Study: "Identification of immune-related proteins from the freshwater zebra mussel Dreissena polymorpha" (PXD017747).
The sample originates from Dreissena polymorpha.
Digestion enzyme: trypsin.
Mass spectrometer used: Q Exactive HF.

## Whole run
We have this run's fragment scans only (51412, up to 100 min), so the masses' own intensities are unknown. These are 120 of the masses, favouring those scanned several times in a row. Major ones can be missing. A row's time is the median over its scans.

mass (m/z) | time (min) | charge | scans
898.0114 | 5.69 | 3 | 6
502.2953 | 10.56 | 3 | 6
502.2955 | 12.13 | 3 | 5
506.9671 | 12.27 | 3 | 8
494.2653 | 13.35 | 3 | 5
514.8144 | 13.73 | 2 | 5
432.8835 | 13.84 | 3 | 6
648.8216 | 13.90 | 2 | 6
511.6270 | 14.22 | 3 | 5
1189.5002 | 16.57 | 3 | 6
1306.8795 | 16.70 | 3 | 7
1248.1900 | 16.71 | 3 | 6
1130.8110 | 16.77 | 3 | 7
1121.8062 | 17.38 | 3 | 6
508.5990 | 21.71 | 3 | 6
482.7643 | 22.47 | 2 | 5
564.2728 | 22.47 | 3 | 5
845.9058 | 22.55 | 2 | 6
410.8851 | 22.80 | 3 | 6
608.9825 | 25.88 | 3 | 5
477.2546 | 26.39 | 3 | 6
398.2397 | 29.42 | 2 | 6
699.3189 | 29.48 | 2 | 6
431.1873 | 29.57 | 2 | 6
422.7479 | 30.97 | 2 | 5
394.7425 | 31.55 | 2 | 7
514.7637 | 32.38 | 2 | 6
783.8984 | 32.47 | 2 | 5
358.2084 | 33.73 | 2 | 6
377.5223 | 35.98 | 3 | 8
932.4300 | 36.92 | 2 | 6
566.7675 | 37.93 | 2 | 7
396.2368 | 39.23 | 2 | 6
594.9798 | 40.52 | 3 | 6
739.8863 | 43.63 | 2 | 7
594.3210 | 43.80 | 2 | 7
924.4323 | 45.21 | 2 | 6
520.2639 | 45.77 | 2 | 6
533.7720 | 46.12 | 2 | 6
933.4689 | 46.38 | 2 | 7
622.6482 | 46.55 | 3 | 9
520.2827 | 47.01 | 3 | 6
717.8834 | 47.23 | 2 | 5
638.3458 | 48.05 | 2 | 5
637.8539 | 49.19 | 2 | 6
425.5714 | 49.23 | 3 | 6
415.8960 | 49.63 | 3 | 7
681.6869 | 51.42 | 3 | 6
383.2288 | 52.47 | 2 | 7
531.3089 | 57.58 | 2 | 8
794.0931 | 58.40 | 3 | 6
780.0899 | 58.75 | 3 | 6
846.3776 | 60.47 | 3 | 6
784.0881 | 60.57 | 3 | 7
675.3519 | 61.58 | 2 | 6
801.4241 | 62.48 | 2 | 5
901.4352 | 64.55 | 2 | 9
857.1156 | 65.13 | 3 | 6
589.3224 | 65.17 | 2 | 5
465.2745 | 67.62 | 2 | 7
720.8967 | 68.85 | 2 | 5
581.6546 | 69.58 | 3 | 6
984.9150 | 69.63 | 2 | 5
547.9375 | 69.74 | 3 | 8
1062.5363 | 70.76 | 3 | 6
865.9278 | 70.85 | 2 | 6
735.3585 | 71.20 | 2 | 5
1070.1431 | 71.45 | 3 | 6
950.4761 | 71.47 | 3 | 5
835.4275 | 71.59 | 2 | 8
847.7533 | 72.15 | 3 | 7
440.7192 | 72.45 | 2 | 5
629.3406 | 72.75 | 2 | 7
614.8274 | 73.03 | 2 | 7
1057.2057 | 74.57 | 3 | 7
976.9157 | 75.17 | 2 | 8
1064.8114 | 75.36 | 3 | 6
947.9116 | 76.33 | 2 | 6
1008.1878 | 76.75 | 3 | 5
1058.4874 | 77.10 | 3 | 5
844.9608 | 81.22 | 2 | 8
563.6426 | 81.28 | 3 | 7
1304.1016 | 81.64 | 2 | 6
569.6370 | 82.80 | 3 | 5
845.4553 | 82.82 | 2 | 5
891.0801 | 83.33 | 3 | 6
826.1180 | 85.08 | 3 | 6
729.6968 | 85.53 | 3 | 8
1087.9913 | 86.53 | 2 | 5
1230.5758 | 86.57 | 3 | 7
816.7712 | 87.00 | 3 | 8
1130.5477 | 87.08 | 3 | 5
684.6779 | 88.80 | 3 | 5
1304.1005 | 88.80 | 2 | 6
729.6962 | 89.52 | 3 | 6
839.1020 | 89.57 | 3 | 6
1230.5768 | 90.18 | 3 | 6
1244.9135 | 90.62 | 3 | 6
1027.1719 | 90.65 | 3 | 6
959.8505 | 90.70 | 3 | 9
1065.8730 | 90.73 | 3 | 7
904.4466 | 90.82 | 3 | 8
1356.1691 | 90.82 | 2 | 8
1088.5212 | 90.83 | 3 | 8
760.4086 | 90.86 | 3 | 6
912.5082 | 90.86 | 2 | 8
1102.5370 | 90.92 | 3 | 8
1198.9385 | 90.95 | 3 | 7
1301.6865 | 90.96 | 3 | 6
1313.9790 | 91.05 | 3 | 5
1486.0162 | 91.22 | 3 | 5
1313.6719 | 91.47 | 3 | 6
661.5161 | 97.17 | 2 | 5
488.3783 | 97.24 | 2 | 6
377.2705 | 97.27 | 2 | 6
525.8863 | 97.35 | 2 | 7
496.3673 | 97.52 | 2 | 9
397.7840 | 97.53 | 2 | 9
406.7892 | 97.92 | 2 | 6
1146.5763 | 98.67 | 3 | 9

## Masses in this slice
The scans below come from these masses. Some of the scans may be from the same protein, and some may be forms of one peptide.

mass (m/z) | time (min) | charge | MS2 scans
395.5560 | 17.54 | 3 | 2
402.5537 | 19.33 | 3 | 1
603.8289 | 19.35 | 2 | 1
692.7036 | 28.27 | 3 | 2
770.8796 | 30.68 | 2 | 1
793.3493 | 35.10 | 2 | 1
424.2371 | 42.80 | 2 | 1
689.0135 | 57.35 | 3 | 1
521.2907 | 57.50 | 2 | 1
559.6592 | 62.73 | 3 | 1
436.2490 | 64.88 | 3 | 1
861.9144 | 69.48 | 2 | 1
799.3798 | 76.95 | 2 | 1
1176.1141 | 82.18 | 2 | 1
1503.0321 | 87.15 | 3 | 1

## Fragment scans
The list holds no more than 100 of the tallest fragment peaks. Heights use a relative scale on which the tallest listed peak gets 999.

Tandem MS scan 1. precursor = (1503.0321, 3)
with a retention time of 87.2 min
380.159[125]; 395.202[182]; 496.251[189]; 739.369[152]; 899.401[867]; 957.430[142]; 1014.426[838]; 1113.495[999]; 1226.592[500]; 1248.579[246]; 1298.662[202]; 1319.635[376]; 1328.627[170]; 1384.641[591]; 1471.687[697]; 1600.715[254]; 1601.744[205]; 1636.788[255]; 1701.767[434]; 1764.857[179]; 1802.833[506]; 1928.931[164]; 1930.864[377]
Peptide: ASTYTPYVDHIAGFLQYYENELQTTESGTIVDC[+57.0215]GSVTGYR selected as M+1
Conf.: probable
Alternative assignments: n/a
Interpreted peaks: {"395.202": "y(3)", "496.251": "y(4)", "739.369": "y(7)", "899.401": "y(8)", "1014.426": "y(9)", "1113.495": "y(10)", "1226.592": "y(11)", "1384.641": "y(13)", "1471.687": "y(14)", "1600.715": "y(15)", "1701.767": "y(16)", "1802.833": "y(17)", "1930.864": "y(18)", "1248.579": "b(11)", "1319.635": "b(12)", "1636.788": "b(15)", "1764.857": "b(16)", "957.430": "y(18)-NH3²⁺"}

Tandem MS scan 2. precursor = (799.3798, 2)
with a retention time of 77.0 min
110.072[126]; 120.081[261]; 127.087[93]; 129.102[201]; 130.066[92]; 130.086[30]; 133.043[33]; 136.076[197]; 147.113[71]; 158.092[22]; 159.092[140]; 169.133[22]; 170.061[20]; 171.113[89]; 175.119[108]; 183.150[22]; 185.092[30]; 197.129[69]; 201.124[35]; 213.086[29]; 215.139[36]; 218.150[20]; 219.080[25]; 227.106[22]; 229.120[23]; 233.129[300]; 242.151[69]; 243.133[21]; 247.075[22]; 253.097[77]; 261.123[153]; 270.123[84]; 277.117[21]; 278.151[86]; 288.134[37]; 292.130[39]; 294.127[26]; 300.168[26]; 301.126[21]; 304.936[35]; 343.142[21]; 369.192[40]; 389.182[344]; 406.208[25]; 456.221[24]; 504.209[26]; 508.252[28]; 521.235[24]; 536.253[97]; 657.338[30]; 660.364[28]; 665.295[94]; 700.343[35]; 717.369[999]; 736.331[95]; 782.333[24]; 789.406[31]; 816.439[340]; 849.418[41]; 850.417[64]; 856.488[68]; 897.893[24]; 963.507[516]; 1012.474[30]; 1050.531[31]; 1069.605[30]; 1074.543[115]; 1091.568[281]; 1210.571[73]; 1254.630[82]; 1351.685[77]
Peptide: MDPYQFVPFSGGPR
Conf.: secure
Alternative assignments: n/a
Interpreted peaks: {"175.119": "y(1)", "717.369": "y(7)", "816.439": "y(8)", "963.507": "y(9)", "1091.568": "y(10)", "1254.630": "y(11)", "1351.685": "y(12)", "247.075": "b(2)", "158.092": "y(1)-NH3", "369.192": "y(4)-NH3", "456.221": "y(5)-NH3", "700.343": "y(7)-NH3", "1074.543": "y(10)-NH3", "219.080": "a(2)", "169.133": "int(VP-CO)", "185.092": "int(DP-CO)", "197.129": "int(VP)", "213.086": "int(DP)", "233.129": "int(PY-CO)", "261.123": "int(PY)", "292.130": "int(YQ)", "389.182": "int(PYQ)", "504.209": "int(DPYQ)", "536.253": "int(PYQF)", "120.081": "Imm-F", "136.076": "Imm-Y"}

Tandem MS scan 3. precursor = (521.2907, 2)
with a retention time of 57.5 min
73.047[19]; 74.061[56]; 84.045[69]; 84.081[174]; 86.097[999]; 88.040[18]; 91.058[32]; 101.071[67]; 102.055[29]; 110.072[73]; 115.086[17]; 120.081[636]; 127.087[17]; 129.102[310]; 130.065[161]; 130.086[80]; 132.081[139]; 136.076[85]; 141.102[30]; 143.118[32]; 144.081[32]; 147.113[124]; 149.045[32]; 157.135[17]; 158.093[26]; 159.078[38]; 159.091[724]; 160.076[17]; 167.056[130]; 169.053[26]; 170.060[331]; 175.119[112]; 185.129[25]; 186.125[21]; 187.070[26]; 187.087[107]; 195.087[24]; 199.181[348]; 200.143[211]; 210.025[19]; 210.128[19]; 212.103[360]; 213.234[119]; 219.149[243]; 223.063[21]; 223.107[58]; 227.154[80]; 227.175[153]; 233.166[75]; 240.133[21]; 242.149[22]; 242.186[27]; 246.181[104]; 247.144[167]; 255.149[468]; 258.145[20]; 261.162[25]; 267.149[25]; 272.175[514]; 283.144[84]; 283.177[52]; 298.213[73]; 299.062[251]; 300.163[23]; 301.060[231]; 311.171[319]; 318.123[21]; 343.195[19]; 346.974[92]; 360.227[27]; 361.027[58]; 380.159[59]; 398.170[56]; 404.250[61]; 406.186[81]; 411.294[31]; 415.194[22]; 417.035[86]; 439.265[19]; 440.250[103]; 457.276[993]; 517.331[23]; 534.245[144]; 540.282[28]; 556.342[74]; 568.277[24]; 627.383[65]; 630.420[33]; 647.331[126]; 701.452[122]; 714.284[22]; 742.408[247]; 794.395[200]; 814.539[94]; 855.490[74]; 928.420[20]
Peptide: WLDAVPNVK
Conf.: secure
Alternative assignments: n/a
Interpreted peaks: {"147.113": "y(1)", "246.181": "y(2)", "360.227": "y(3)", "457.276": "y(4)", "556.342": "y(5)", "627.383": "y(6)", "742.408": "y(7)", "855.490": "y(8)", "415.194": "b(3)", "129.102": "y(1)-H2O", "130.086": "y(1)-NH3", "343.195": "y(3)-NH3", "439.265": "y(4)-H2O", "440.250": "y(4)-NH3", "272.175": "a(2)", "311.171": "int(VPN)", "84.081": "Imm-K-NH3", "86.097": "Imm-L/I", "88.040": "Imm-D", "159.091": "Imm-W"}

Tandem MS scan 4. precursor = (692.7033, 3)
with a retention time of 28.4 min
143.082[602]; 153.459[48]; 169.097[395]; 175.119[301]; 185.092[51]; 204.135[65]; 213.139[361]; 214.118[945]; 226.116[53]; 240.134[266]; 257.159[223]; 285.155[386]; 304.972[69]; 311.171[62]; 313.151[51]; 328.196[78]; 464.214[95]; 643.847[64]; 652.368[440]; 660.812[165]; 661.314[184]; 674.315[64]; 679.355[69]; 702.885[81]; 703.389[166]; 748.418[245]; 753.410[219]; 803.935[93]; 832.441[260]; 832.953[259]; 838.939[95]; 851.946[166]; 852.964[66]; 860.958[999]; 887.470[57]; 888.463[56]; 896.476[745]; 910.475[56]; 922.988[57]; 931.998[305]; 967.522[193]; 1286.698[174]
Peptide: AAAAAGGTTTPSGPTVPSHLRR
Conf.: probable
Alternative assignments: n/a
Interpreted peaks: {"175.119": "y(1)", "652.368": "y(12)²⁺", "702.885": "y(13)²⁺", "753.410": "y(14)²⁺", "803.935": "y(15)²⁺", "832.441": "y(16)²⁺", "860.958": "y(17)²⁺", "896.476": "y(18)²⁺", "931.998": "y(19)²⁺", "967.522": "y(20)²⁺", "143.082": "b(2)", "214.118": "b(3)", "285.155": "b(4)", "748.418": "y(6)-NH3", "1286.698": "y(12)-NH3", "643.847": "y(12)-NH3²⁺", "851.946": "y(17)-H2O²⁺", "887.470": "y(18)-H2O²⁺", "922.988": "y(19)-H2O²⁺", "257.159": "a(4)", "185.092": "int(PS)"}

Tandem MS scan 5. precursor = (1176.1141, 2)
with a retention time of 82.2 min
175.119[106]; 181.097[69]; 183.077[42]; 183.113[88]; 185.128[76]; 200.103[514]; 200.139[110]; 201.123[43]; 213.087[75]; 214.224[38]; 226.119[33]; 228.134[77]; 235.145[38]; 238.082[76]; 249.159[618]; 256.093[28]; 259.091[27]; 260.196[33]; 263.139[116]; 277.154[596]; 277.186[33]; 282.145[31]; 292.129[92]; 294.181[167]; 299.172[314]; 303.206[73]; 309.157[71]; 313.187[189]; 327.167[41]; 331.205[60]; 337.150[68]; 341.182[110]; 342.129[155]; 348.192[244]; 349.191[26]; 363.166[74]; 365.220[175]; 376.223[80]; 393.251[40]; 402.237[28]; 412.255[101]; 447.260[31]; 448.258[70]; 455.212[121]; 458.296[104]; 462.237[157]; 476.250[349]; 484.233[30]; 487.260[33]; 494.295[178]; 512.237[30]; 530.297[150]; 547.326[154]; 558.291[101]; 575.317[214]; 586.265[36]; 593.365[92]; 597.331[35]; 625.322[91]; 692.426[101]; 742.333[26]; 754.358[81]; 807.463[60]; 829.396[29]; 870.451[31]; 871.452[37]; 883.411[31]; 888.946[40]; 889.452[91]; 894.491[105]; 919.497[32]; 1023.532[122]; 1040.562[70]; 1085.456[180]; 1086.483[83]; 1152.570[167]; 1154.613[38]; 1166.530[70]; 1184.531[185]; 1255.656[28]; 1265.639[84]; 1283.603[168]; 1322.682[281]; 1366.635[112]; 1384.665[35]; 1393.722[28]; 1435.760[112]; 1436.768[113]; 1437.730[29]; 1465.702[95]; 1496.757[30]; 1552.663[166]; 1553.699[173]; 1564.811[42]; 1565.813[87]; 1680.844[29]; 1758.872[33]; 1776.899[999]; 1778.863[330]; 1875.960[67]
Peptide: YIAQVPDELGLEESDVVTVFK
Conf.: probable
Alternative assignments: n/a
Interpreted peaks: {"294.181": "y(2)", "393.251": "y(3)", "494.295": "y(4)", "593.365": "y(5)", "692.426": "y(6)", "807.463": "y(7)", "894.491": "y(8)", "1023.532": "y(9)", "1152.570": "y(10)", "1322.682": "y(12)", "1435.760": "y(13)", "1564.811": "y(14)", "1776.899": "y(16)", "888.946": "y(16)²⁺", "1875.960": "y(17)", "277.154": "b(2)", "348.192": "b(3)", "476.250": "b(4)", "575.317": "b(5)", "376.223": "y(3)-NH3", "558.291": "b(5)-NH3", "249.159": "a(2)", "448.258": "a(4)", "547.326": "a(5)", "183.113": "int(VT-H2O)", "185.128": "int(IA)", "200.103": "int(AQ)", "200.139": "int(QV-CO)", "201.123": "int(VT)", "213.087": "int(PD)", "228.134": "int(QV)", "259.091": "int(EE)", "299.172": "int(AQV)", "313.187": "int(IAQ)", "342.129": "int(PDE)", "412.255": "int(IAQV)", "447.260": "int(VTVF)", "455.212": "int(PDEL)", "512.237": "int(PDELG)", "625.322": "int(PDELGL)", "1436.768": "y(13)+i"}

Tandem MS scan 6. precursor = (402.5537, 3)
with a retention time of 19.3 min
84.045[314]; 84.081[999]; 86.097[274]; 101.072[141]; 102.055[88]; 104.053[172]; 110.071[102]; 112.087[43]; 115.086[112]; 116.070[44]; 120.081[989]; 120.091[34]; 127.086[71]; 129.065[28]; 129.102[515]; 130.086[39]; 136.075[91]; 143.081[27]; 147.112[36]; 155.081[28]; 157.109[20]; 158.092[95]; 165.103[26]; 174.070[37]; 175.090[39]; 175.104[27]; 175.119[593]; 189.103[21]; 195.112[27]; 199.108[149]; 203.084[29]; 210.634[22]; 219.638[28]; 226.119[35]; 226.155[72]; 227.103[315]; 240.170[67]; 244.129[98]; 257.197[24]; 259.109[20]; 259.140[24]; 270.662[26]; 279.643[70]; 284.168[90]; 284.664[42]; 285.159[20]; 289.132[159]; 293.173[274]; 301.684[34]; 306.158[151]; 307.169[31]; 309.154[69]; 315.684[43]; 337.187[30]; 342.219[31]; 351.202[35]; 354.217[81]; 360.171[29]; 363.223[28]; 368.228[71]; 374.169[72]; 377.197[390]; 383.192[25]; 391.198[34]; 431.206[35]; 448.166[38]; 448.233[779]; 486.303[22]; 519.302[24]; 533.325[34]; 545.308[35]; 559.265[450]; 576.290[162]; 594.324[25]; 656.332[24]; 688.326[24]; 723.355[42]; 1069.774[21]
Peptide: KKPEFQAAMR
Conf.: secure
Alternative assignments: n/a
Interpreted peaks: {"175.119": "y(1)", "306.158": "y(2)", "377.197": "y(3)", "189.103": "y(3)²⁺", "448.233": "y(4)", "576.290": "y(5)", "723.355": "y(6)", "257.197": "b(2)", "129.102": "b(2)²⁺", "315.684": "b(5)²⁺", "157.109": "y(1)-H2O", "158.092": "y(1)-NH3", "289.132": "y(2)-NH3", "360.171": "y(3)-NH3", "431.206": "y(4)-NH3", "559.265": "y(5)-NH3", "240.170": "b(2)-NH3", "307.169": "b(5)-NH3²⁺", "115.086": "int(AA-CO)", "143.081": "int(AA)", "175.090": "int(AM-CO)", "199.108": "int(PE-CO)", "203.084": "int(AM)", "226.155": "int(KP)", "227.103": "int(PE)", "374.169": "int(PEF)", "84.045": "Imm-E-H2O", "84.081": "Imm-K-NH3", "101.072": "Imm-Q", "102.055": "Imm-E", "104.053": "Imm-M", "112.087": "Imm-R-NH3", "120.081": "Imm-F"}

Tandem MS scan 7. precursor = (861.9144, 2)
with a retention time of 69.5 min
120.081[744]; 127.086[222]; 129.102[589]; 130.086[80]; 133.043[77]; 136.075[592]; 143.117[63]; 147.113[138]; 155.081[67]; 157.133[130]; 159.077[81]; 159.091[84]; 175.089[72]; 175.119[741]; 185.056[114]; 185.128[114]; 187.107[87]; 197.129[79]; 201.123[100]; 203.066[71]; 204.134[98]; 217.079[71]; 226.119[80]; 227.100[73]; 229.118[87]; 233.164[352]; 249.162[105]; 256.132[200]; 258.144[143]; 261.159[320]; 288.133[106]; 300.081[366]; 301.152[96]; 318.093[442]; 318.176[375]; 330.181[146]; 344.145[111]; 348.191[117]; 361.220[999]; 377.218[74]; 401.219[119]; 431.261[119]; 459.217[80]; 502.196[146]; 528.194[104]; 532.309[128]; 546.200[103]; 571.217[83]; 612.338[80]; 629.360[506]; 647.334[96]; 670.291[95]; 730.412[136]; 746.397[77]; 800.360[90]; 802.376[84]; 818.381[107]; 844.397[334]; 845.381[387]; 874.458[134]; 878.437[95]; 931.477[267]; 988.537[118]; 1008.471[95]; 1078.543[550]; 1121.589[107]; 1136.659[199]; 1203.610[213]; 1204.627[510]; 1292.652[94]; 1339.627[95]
Peptide: DSDLDVFSNTPTINGK
Conf.: secure
Alternative assignments: n/a
Interpreted peaks: {"147.113": "y(1)", "204.134": "y(2)", "318.176": "y(3)", "431.261": "y(4)", "532.309": "y(5)", "629.360": "y(6)", "730.412": "y(7)", "931.477": "y(9)", "1078.543": "y(10)", "1292.652": "y(12)", "203.066": "b(2)", "318.093": "b(3)", "546.200": "b(5)", "129.102": "y(1)-H2O", "130.086": "y(1)-NH3", "187.107": "y(2)-NH3", "301.152": "y(3)-NH3", "612.338": "y(6)-NH3", "185.056": "b(2)-H2O", "300.081": "b(3)-H2O", "528.194": "b(5)-H2O", "344.145": "int(DLD)", "120.081": "Imm-F"}

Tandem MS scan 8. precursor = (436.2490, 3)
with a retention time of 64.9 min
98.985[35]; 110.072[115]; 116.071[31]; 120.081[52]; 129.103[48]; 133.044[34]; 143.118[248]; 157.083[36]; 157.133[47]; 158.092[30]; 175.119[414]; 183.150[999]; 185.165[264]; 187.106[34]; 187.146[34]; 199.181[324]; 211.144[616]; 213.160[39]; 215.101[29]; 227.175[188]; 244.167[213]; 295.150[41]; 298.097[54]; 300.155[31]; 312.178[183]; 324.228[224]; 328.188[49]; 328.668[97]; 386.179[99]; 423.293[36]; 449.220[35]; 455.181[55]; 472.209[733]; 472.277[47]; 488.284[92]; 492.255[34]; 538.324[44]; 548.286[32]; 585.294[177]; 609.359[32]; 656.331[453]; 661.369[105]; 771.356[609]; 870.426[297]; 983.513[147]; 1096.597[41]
Peptide: LPLLVDAIC[+57.0215]HR
Conf.: secure
Alternative assignments: n/a
Interpreted peaks: {"175.119": "y(1)", "312.178": "y(2)", "472.209": "y(3)", "585.294": "y(4)", "656.331": "y(5)", "328.668": "y(5)²⁺", "771.356": "y(6)", "386.179": "y(6)²⁺", "870.426": "y(7)", "983.513": "y(8)", "492.255": "y(8)²⁺", "1096.597": "y(9)", "211.144": "b(2)", "324.228": "b(3)", "158.092": "y(1)-NH3", "295.150": "y(2)-NH3", "455.181": "y(3)-NH3", "183.150": "a(2)", "185.165": "int(LV-CO)", "187.106": "int(VD-CO)", "199.181": "int(LL-CO)", "213.160": "int(LV)", "215.101": "int(VD)", "227.175": "int(LL)", "298.097": "int(C[+57.0215]H)", "300.155": "int(DAI)", "328.188": "int(LVD)", "423.293": "int(PLLV)", "538.324": "int(PLLVD)", "609.359": "int(PLLVDA)", "110.072": "Imm-H", "133.044": "Imm-C(cam)"}

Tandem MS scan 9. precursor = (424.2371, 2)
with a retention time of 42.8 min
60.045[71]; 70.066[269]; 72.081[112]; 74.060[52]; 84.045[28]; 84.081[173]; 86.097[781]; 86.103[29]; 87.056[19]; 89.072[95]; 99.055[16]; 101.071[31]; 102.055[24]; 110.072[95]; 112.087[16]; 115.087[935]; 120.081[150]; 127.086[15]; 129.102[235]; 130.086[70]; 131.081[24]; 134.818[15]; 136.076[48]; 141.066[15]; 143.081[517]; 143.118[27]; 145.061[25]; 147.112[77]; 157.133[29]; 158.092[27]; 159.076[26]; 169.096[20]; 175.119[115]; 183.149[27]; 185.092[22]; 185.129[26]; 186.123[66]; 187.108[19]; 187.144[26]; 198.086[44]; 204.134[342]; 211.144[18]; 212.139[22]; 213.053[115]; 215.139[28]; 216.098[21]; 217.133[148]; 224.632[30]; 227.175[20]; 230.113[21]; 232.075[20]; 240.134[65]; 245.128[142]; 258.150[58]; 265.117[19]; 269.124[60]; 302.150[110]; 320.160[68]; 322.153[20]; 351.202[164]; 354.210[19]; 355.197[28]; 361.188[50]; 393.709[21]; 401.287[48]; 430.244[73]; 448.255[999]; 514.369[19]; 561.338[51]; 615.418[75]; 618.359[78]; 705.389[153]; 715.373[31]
Peptide: AASGLPFGK
Conf.: secure
Alternative assignments: n/a
Interpreted peaks: {"147.112": "y(1)", "204.134": "y(2)", "351.202": "y(3)", "448.255": "y(4)", "224.632": "y(4)²⁺", "561.338": "y(5)", "618.359": "y(6)", "705.389": "y(7)", "143.081": "b(2)", "230.113": "b(3)", "129.102": "y(1)-H2O", "130.086": "y(1)-NH3", "186.123": "y(2)-H2O", "187.108": "y(2)-NH3", "430.244": "y(4)-H2O", "269.124": "b(4)-H2O", "115.087": "a(2)", "131.081": "int(AS-CO)", "141.066": "int(AS-H2O)", "145.061": "int(SG)", "159.076": "int(AS)", "183.149": "int(LP-CO)", "198.086": "int(ASG-H2O)", "211.144": "int(LP)", "216.098": "int(ASG)", "217.133": "int(PF-CO)", "245.128": "int(PF)", "302.150": "int(PFG)", "355.197": "int(SGLP)", "60.045": "Imm-S", "70.066": "Imm-P", "84.081": "Imm-K-NH3", "86.097": "Imm-L/I", "120.081": "Imm-F"}

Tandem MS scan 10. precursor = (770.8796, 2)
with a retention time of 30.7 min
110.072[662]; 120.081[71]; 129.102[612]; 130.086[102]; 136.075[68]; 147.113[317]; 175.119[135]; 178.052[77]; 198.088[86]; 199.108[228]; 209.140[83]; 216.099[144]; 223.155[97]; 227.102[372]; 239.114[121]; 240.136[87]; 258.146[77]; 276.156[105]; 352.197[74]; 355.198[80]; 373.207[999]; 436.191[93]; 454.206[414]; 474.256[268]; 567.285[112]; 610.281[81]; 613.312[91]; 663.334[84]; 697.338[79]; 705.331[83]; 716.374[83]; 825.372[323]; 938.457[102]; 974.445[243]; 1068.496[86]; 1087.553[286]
Peptide: NTTHIEEIETPEK
Conf.: secure
Alternative assignments: n/a
Interpreted peaks: {"147.113": "y(1)", "276.156": "y(2)", "373.207": "y(3)", "474.256": "y(4)", "716.374": "y(6)", "1087.553": "y(9)", "663.334": "y(11)²⁺", "216.099": "b(2)", "454.206": "b(4)", "567.285": "b(5)", "825.372": "b(7)", "938.457": "b(8)", "129.102": "y(1)-H2O", "130.086": "y(1)-NH3", "258.146": "y(2)-H2O", "355.198": "y(3)-H2O", "198.088": "b(2)-H2O", "436.191": "b(4)-H2O", "199.108": "int(TP)", "227.102": "int(PE)", "239.114": "int(TH)", "352.197": "int(THI)", "110.072": "Imm-H"}

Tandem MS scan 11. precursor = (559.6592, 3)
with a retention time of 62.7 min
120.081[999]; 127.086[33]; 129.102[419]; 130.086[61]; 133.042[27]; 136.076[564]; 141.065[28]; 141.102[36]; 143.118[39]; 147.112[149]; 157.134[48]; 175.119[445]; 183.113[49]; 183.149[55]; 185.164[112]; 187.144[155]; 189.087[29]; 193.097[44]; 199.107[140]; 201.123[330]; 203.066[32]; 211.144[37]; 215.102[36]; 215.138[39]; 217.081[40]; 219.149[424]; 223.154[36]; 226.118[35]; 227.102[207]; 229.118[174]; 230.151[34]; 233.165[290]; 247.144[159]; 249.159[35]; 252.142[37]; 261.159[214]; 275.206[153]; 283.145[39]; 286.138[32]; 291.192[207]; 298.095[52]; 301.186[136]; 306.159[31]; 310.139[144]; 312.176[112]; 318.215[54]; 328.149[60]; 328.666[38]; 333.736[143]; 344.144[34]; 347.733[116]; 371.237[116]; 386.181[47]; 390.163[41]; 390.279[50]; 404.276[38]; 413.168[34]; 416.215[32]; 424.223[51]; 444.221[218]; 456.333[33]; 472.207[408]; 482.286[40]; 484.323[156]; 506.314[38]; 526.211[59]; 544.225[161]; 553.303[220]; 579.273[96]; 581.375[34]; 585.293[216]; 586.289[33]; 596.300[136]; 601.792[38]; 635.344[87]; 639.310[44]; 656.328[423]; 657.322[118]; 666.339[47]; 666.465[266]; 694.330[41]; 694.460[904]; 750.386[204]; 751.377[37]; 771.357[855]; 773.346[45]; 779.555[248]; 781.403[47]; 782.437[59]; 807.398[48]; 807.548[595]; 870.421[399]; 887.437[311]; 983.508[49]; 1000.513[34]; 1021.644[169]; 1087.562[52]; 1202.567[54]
Against scan 8, the neutral mass is about 370.23 Da heavier. The peaks in common include that scan's y(3), y(4), y(5), y(5)²⁺, y(6), y(6)²⁺, y(7) and y(8). Moved by the same mass: that scan's b(2) to 581.375 (b(5) here), b(3) to 694.460 (b(6) here).
Peptide: ITRLPLLVDAIC[+57.0215]HR
Conf.: secure
Alternative assignments: n/a
Interpreted peaks: {"175.119": "y(1)", "312.176": "y(2)", "472.207": "y(3)", "585.293": "y(4)", "656.328": "y(5)", "328.666": "y(5)²⁺", "771.357": "y(6)", "386.181": "y(6)²⁺", "870.421": "y(7)", "983.508": "y(8)", "782.437": "y(13)²⁺", "215.138": "b(2)", "371.237": "b(3)", "484.323": "b(4)", "581.375": "b(5)", "291.192": "b(5)²⁺", "694.460": "b(6)", "347.733": "b(6)²⁺", "807.548": "b(7)", "404.276": "b(7)²⁺", "1021.644": "b(9)", "639.310": "y(5)-NH3", "187.144": "a(2)", "666.465": "a(6)", "286.138": "int(VDA)", "133.042": "Imm-C(cam)"}

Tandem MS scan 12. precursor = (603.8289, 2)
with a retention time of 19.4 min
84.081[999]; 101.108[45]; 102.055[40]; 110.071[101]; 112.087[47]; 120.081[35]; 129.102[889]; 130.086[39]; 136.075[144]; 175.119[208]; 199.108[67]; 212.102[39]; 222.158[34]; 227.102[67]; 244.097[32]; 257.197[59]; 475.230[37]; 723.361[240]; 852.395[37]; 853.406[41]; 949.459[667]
Peptide: KKPEFQAAMR selected as M+1
Conf.: probable
Alternative assignments: n/a
Interpreted peaks: {"175.119": "y(1)", "723.361": "y(6)", "852.395": "y(7)", "949.459": "y(8)", "475.230": "y(8)²⁺", "257.197": "b(2)", "101.108": "a(1)", "84.081": "Imm-K-NH3", "102.055": "Imm-E", "112.087": "Imm-R-NH3", "120.081": "Imm-F", "853.406": "y(7)+i"}

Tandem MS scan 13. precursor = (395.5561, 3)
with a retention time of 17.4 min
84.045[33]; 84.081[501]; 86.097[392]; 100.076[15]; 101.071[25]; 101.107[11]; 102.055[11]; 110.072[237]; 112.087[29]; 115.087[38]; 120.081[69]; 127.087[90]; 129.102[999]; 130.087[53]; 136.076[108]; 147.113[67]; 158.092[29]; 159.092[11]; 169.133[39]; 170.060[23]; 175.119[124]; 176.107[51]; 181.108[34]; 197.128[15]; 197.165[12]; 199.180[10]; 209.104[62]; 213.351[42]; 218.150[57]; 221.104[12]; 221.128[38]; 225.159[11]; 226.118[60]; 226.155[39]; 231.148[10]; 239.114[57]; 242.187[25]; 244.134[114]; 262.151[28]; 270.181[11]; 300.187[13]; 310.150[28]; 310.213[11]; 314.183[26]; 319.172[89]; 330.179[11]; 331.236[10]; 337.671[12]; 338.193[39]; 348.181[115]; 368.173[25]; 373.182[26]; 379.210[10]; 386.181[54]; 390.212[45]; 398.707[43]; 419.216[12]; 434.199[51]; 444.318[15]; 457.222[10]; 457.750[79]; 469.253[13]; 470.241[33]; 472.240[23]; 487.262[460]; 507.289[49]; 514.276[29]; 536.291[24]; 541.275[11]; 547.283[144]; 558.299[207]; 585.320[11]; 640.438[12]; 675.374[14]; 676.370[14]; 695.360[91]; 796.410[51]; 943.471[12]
Peptide: LKFTHAPQSR
Conf.: secure
Alternative assignments: n/a
Interpreted peaks: {"175.119": "y(1)", "262.151": "y(2)", "390.212": "y(3)", "487.262": "y(4)", "244.134": "y(4)²⁺", "558.299": "y(5)", "695.360": "y(6)", "348.181": "y(6)²⁺", "796.410": "y(7)", "398.707": "y(7)²⁺", "943.471": "y(8)", "472.240": "y(8)²⁺", "536.291": "y(9)²⁺", "242.187": "b(2)", "314.183": "b(5)²⁺", "158.092": "y(1)-NH3", "373.182": "y(3)-NH3", "469.253": "y(4)-H2O", "470.241": "y(4)-NH3", "541.275": "y(5)-NH3", "225.159": "b(2)-NH3", "181.108": "int(HA-CO)", "209.104": "int(HA)", "221.104": "int(TH-H2O)", "226.118": "int(PQ)", "239.114": "int(TH)", "310.150": "int(THA)", "368.173": "int(FTH-H2O)", "386.181": "int(FTH)", "457.222": "int(FTHA)", "514.276": "int(KFTH)", "84.045": "Imm-Q-NH3", "84.081": "Imm-K-NH3", "86.097": "Imm-L/I", "101.071": "Imm-Q", "101.107": "Imm-K", "110.072": "Imm-H", "112.087": "Imm-R-NH3", "120.081": "Imm-F"}

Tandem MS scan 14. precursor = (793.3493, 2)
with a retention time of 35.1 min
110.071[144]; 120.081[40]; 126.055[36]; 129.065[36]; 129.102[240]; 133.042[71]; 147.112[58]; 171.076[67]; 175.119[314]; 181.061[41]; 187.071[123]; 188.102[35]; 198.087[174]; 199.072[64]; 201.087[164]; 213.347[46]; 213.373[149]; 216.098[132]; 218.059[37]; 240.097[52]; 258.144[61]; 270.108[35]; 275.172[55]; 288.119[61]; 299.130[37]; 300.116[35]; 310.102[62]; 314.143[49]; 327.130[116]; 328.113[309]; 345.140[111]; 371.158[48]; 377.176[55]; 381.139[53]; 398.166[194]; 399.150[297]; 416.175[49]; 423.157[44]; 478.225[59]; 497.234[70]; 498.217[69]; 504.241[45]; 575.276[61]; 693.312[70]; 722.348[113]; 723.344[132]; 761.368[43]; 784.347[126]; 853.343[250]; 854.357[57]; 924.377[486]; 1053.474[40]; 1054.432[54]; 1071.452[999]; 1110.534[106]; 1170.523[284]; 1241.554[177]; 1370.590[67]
Peptide: QSEAVFAC[+57.0215]NTTSDR
Conf.: secure
Alternative assignments: n/a
Interpreted peaks: {"175.119": "y(1)", "377.176": "y(3)", "478.225": "y(4)", "693.312": "y(6)", "853.343": "y(7)", "924.377": "y(8)", "1071.452": "y(9)", "1170.523": "y(10)", "1241.554": "y(11)", "1370.590": "y(12)", "216.098": "b(2)", "345.140": "b(3)", "416.175": "b(4)", "1054.432": "y(9)-NH3", "198.087": "b(2)-H2O", "199.072": "b(2)-NH3", "327.130": "b(3)-H2O", "328.113": "b(3)-NH3", "398.166": "b(4)-H2O", "399.150": "b(4)-NH3", "497.234": "b(5)-H2O", "498.217": "b(5)-NH3", "188.102": "a(2)", "784.347": "precursor-H2O²⁺", "201.087": "int(EA)", "270.108": "int(SEA-H2O)", "288.119": "int(SEA)", "120.081": "Imm-F", "133.042": "Imm-C(cam)"}

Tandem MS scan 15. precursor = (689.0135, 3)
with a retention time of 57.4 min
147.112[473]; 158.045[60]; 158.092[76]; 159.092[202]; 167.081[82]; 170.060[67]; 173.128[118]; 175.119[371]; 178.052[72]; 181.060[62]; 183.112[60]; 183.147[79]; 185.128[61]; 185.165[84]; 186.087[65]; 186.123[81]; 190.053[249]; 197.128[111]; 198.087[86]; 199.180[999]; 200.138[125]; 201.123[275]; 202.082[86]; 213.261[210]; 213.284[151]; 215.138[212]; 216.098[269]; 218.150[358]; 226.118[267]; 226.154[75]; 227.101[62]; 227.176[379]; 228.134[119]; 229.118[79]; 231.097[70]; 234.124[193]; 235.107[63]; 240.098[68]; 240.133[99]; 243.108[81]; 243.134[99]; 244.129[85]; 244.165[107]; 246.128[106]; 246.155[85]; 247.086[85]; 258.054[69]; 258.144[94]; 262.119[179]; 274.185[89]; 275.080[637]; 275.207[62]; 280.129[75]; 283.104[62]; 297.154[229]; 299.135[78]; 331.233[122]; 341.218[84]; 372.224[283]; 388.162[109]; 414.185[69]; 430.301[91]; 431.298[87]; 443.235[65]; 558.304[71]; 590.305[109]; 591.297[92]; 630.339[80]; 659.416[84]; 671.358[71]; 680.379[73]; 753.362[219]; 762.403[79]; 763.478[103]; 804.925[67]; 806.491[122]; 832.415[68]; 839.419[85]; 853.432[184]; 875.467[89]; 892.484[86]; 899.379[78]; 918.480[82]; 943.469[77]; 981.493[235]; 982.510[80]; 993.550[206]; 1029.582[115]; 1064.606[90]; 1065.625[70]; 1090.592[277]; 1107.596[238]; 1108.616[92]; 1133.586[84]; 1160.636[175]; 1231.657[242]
Peptide: NC[+57.0215]IGQNFAMNEEKVVLAK
Conf.: secure
Alternative assignments: n/a
Interpreted peaks: {"147.112": "y(1)", "218.150": "y(2)", "331.233": "y(3)", "430.301": "y(4)", "1029.582": "y(9)", "1160.636": "y(10)", "1231.657": "y(11)", "839.419": "y(15)²⁺", "275.080": "b(2)", "388.162": "b(3)", "200.138": "y(2)-H2O", "201.123": "y(2)-NH3", "258.054": "b(2)-NH3", "247.086": "a(2)"}

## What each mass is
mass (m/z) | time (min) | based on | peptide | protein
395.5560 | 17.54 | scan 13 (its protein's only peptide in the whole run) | LKFTHAPQSR | Uncharacterized protein (A0A9D4GQT9) (rests on one peptide)
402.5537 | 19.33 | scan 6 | KKPEFQAAMR | Uncharacterized protein (A0A9D4GVG5)
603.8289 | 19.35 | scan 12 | KKPEFQAAMR selected as M+1 | Uncharacterized protein (A0A9D4GVG5)
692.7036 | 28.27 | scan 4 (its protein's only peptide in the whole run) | AAAAAGGTTTPSGPTVPSHLRR | Protein CDV3 homolog (A0A9D4BLX9) (rests on one peptide)
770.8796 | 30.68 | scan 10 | NTTHIEEIETPEK | Uncharacterized protein (A0A9D4GVG5)
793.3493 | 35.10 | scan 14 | QSEAVFAC[+57.0215]NTTSDR | Uncharacterized protein (A0A9D4GVG5)
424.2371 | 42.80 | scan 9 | AASGLPFGK | Uncharacterized protein (A0A9D4GVG5)
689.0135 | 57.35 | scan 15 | NC[+57.0215]IGQNFAMNEEKVVLAK | Cytochrome P450 (A0A9D4M6Z3)
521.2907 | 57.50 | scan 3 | WLDAVPNVK | Uncharacterized protein (A0A9D4GVG5)
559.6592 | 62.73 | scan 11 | ITRLPLLVDAIC[+57.0215]HR | Uncharacterized protein (A0A9D4GVG5)
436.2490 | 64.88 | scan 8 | LPLLVDAIC[+57.0215]HR | Uncharacterized protein (A0A9D4GVG5)
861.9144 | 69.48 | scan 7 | DSDLDVFSNTPTINGK | Peptidase C14 caspase domain-containing protein (A0A9D4IIF4)
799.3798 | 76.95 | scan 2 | MDPYQFVPFSGGPR | Cytochrome P450 (A0A9D4M6Z3)
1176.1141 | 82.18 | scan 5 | YIAQVPDELGLEESDVVTVFK | Uncharacterized protein (A0A9D4GVG5)
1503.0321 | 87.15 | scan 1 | ASTYTPYVDHIAGFLQYYENELQTTESGTIVDC[+57.0215]GSVTGYR selected as M+1 | Sodium/potassium-transporting ATPase subunit beta (A0A9D4G8I1)

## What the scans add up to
- Scans 2 and 15: 2 peptides of Cytochrome P450 (DPMN_035140, A0A9D4M6Z3). These scans cover residues 455-486 of its 531 residues.
- Scans 3, 5, 6, 8, 9, 10, 11, 12 and 14: 8 peptides of Uncharacterized protein (DPMN_124367, A0A9D4GVG5). These scans cover residues 261-270, 294-307, 387-395, 431-443, 472-485, 488-496 and 518-538 of its 589 residues.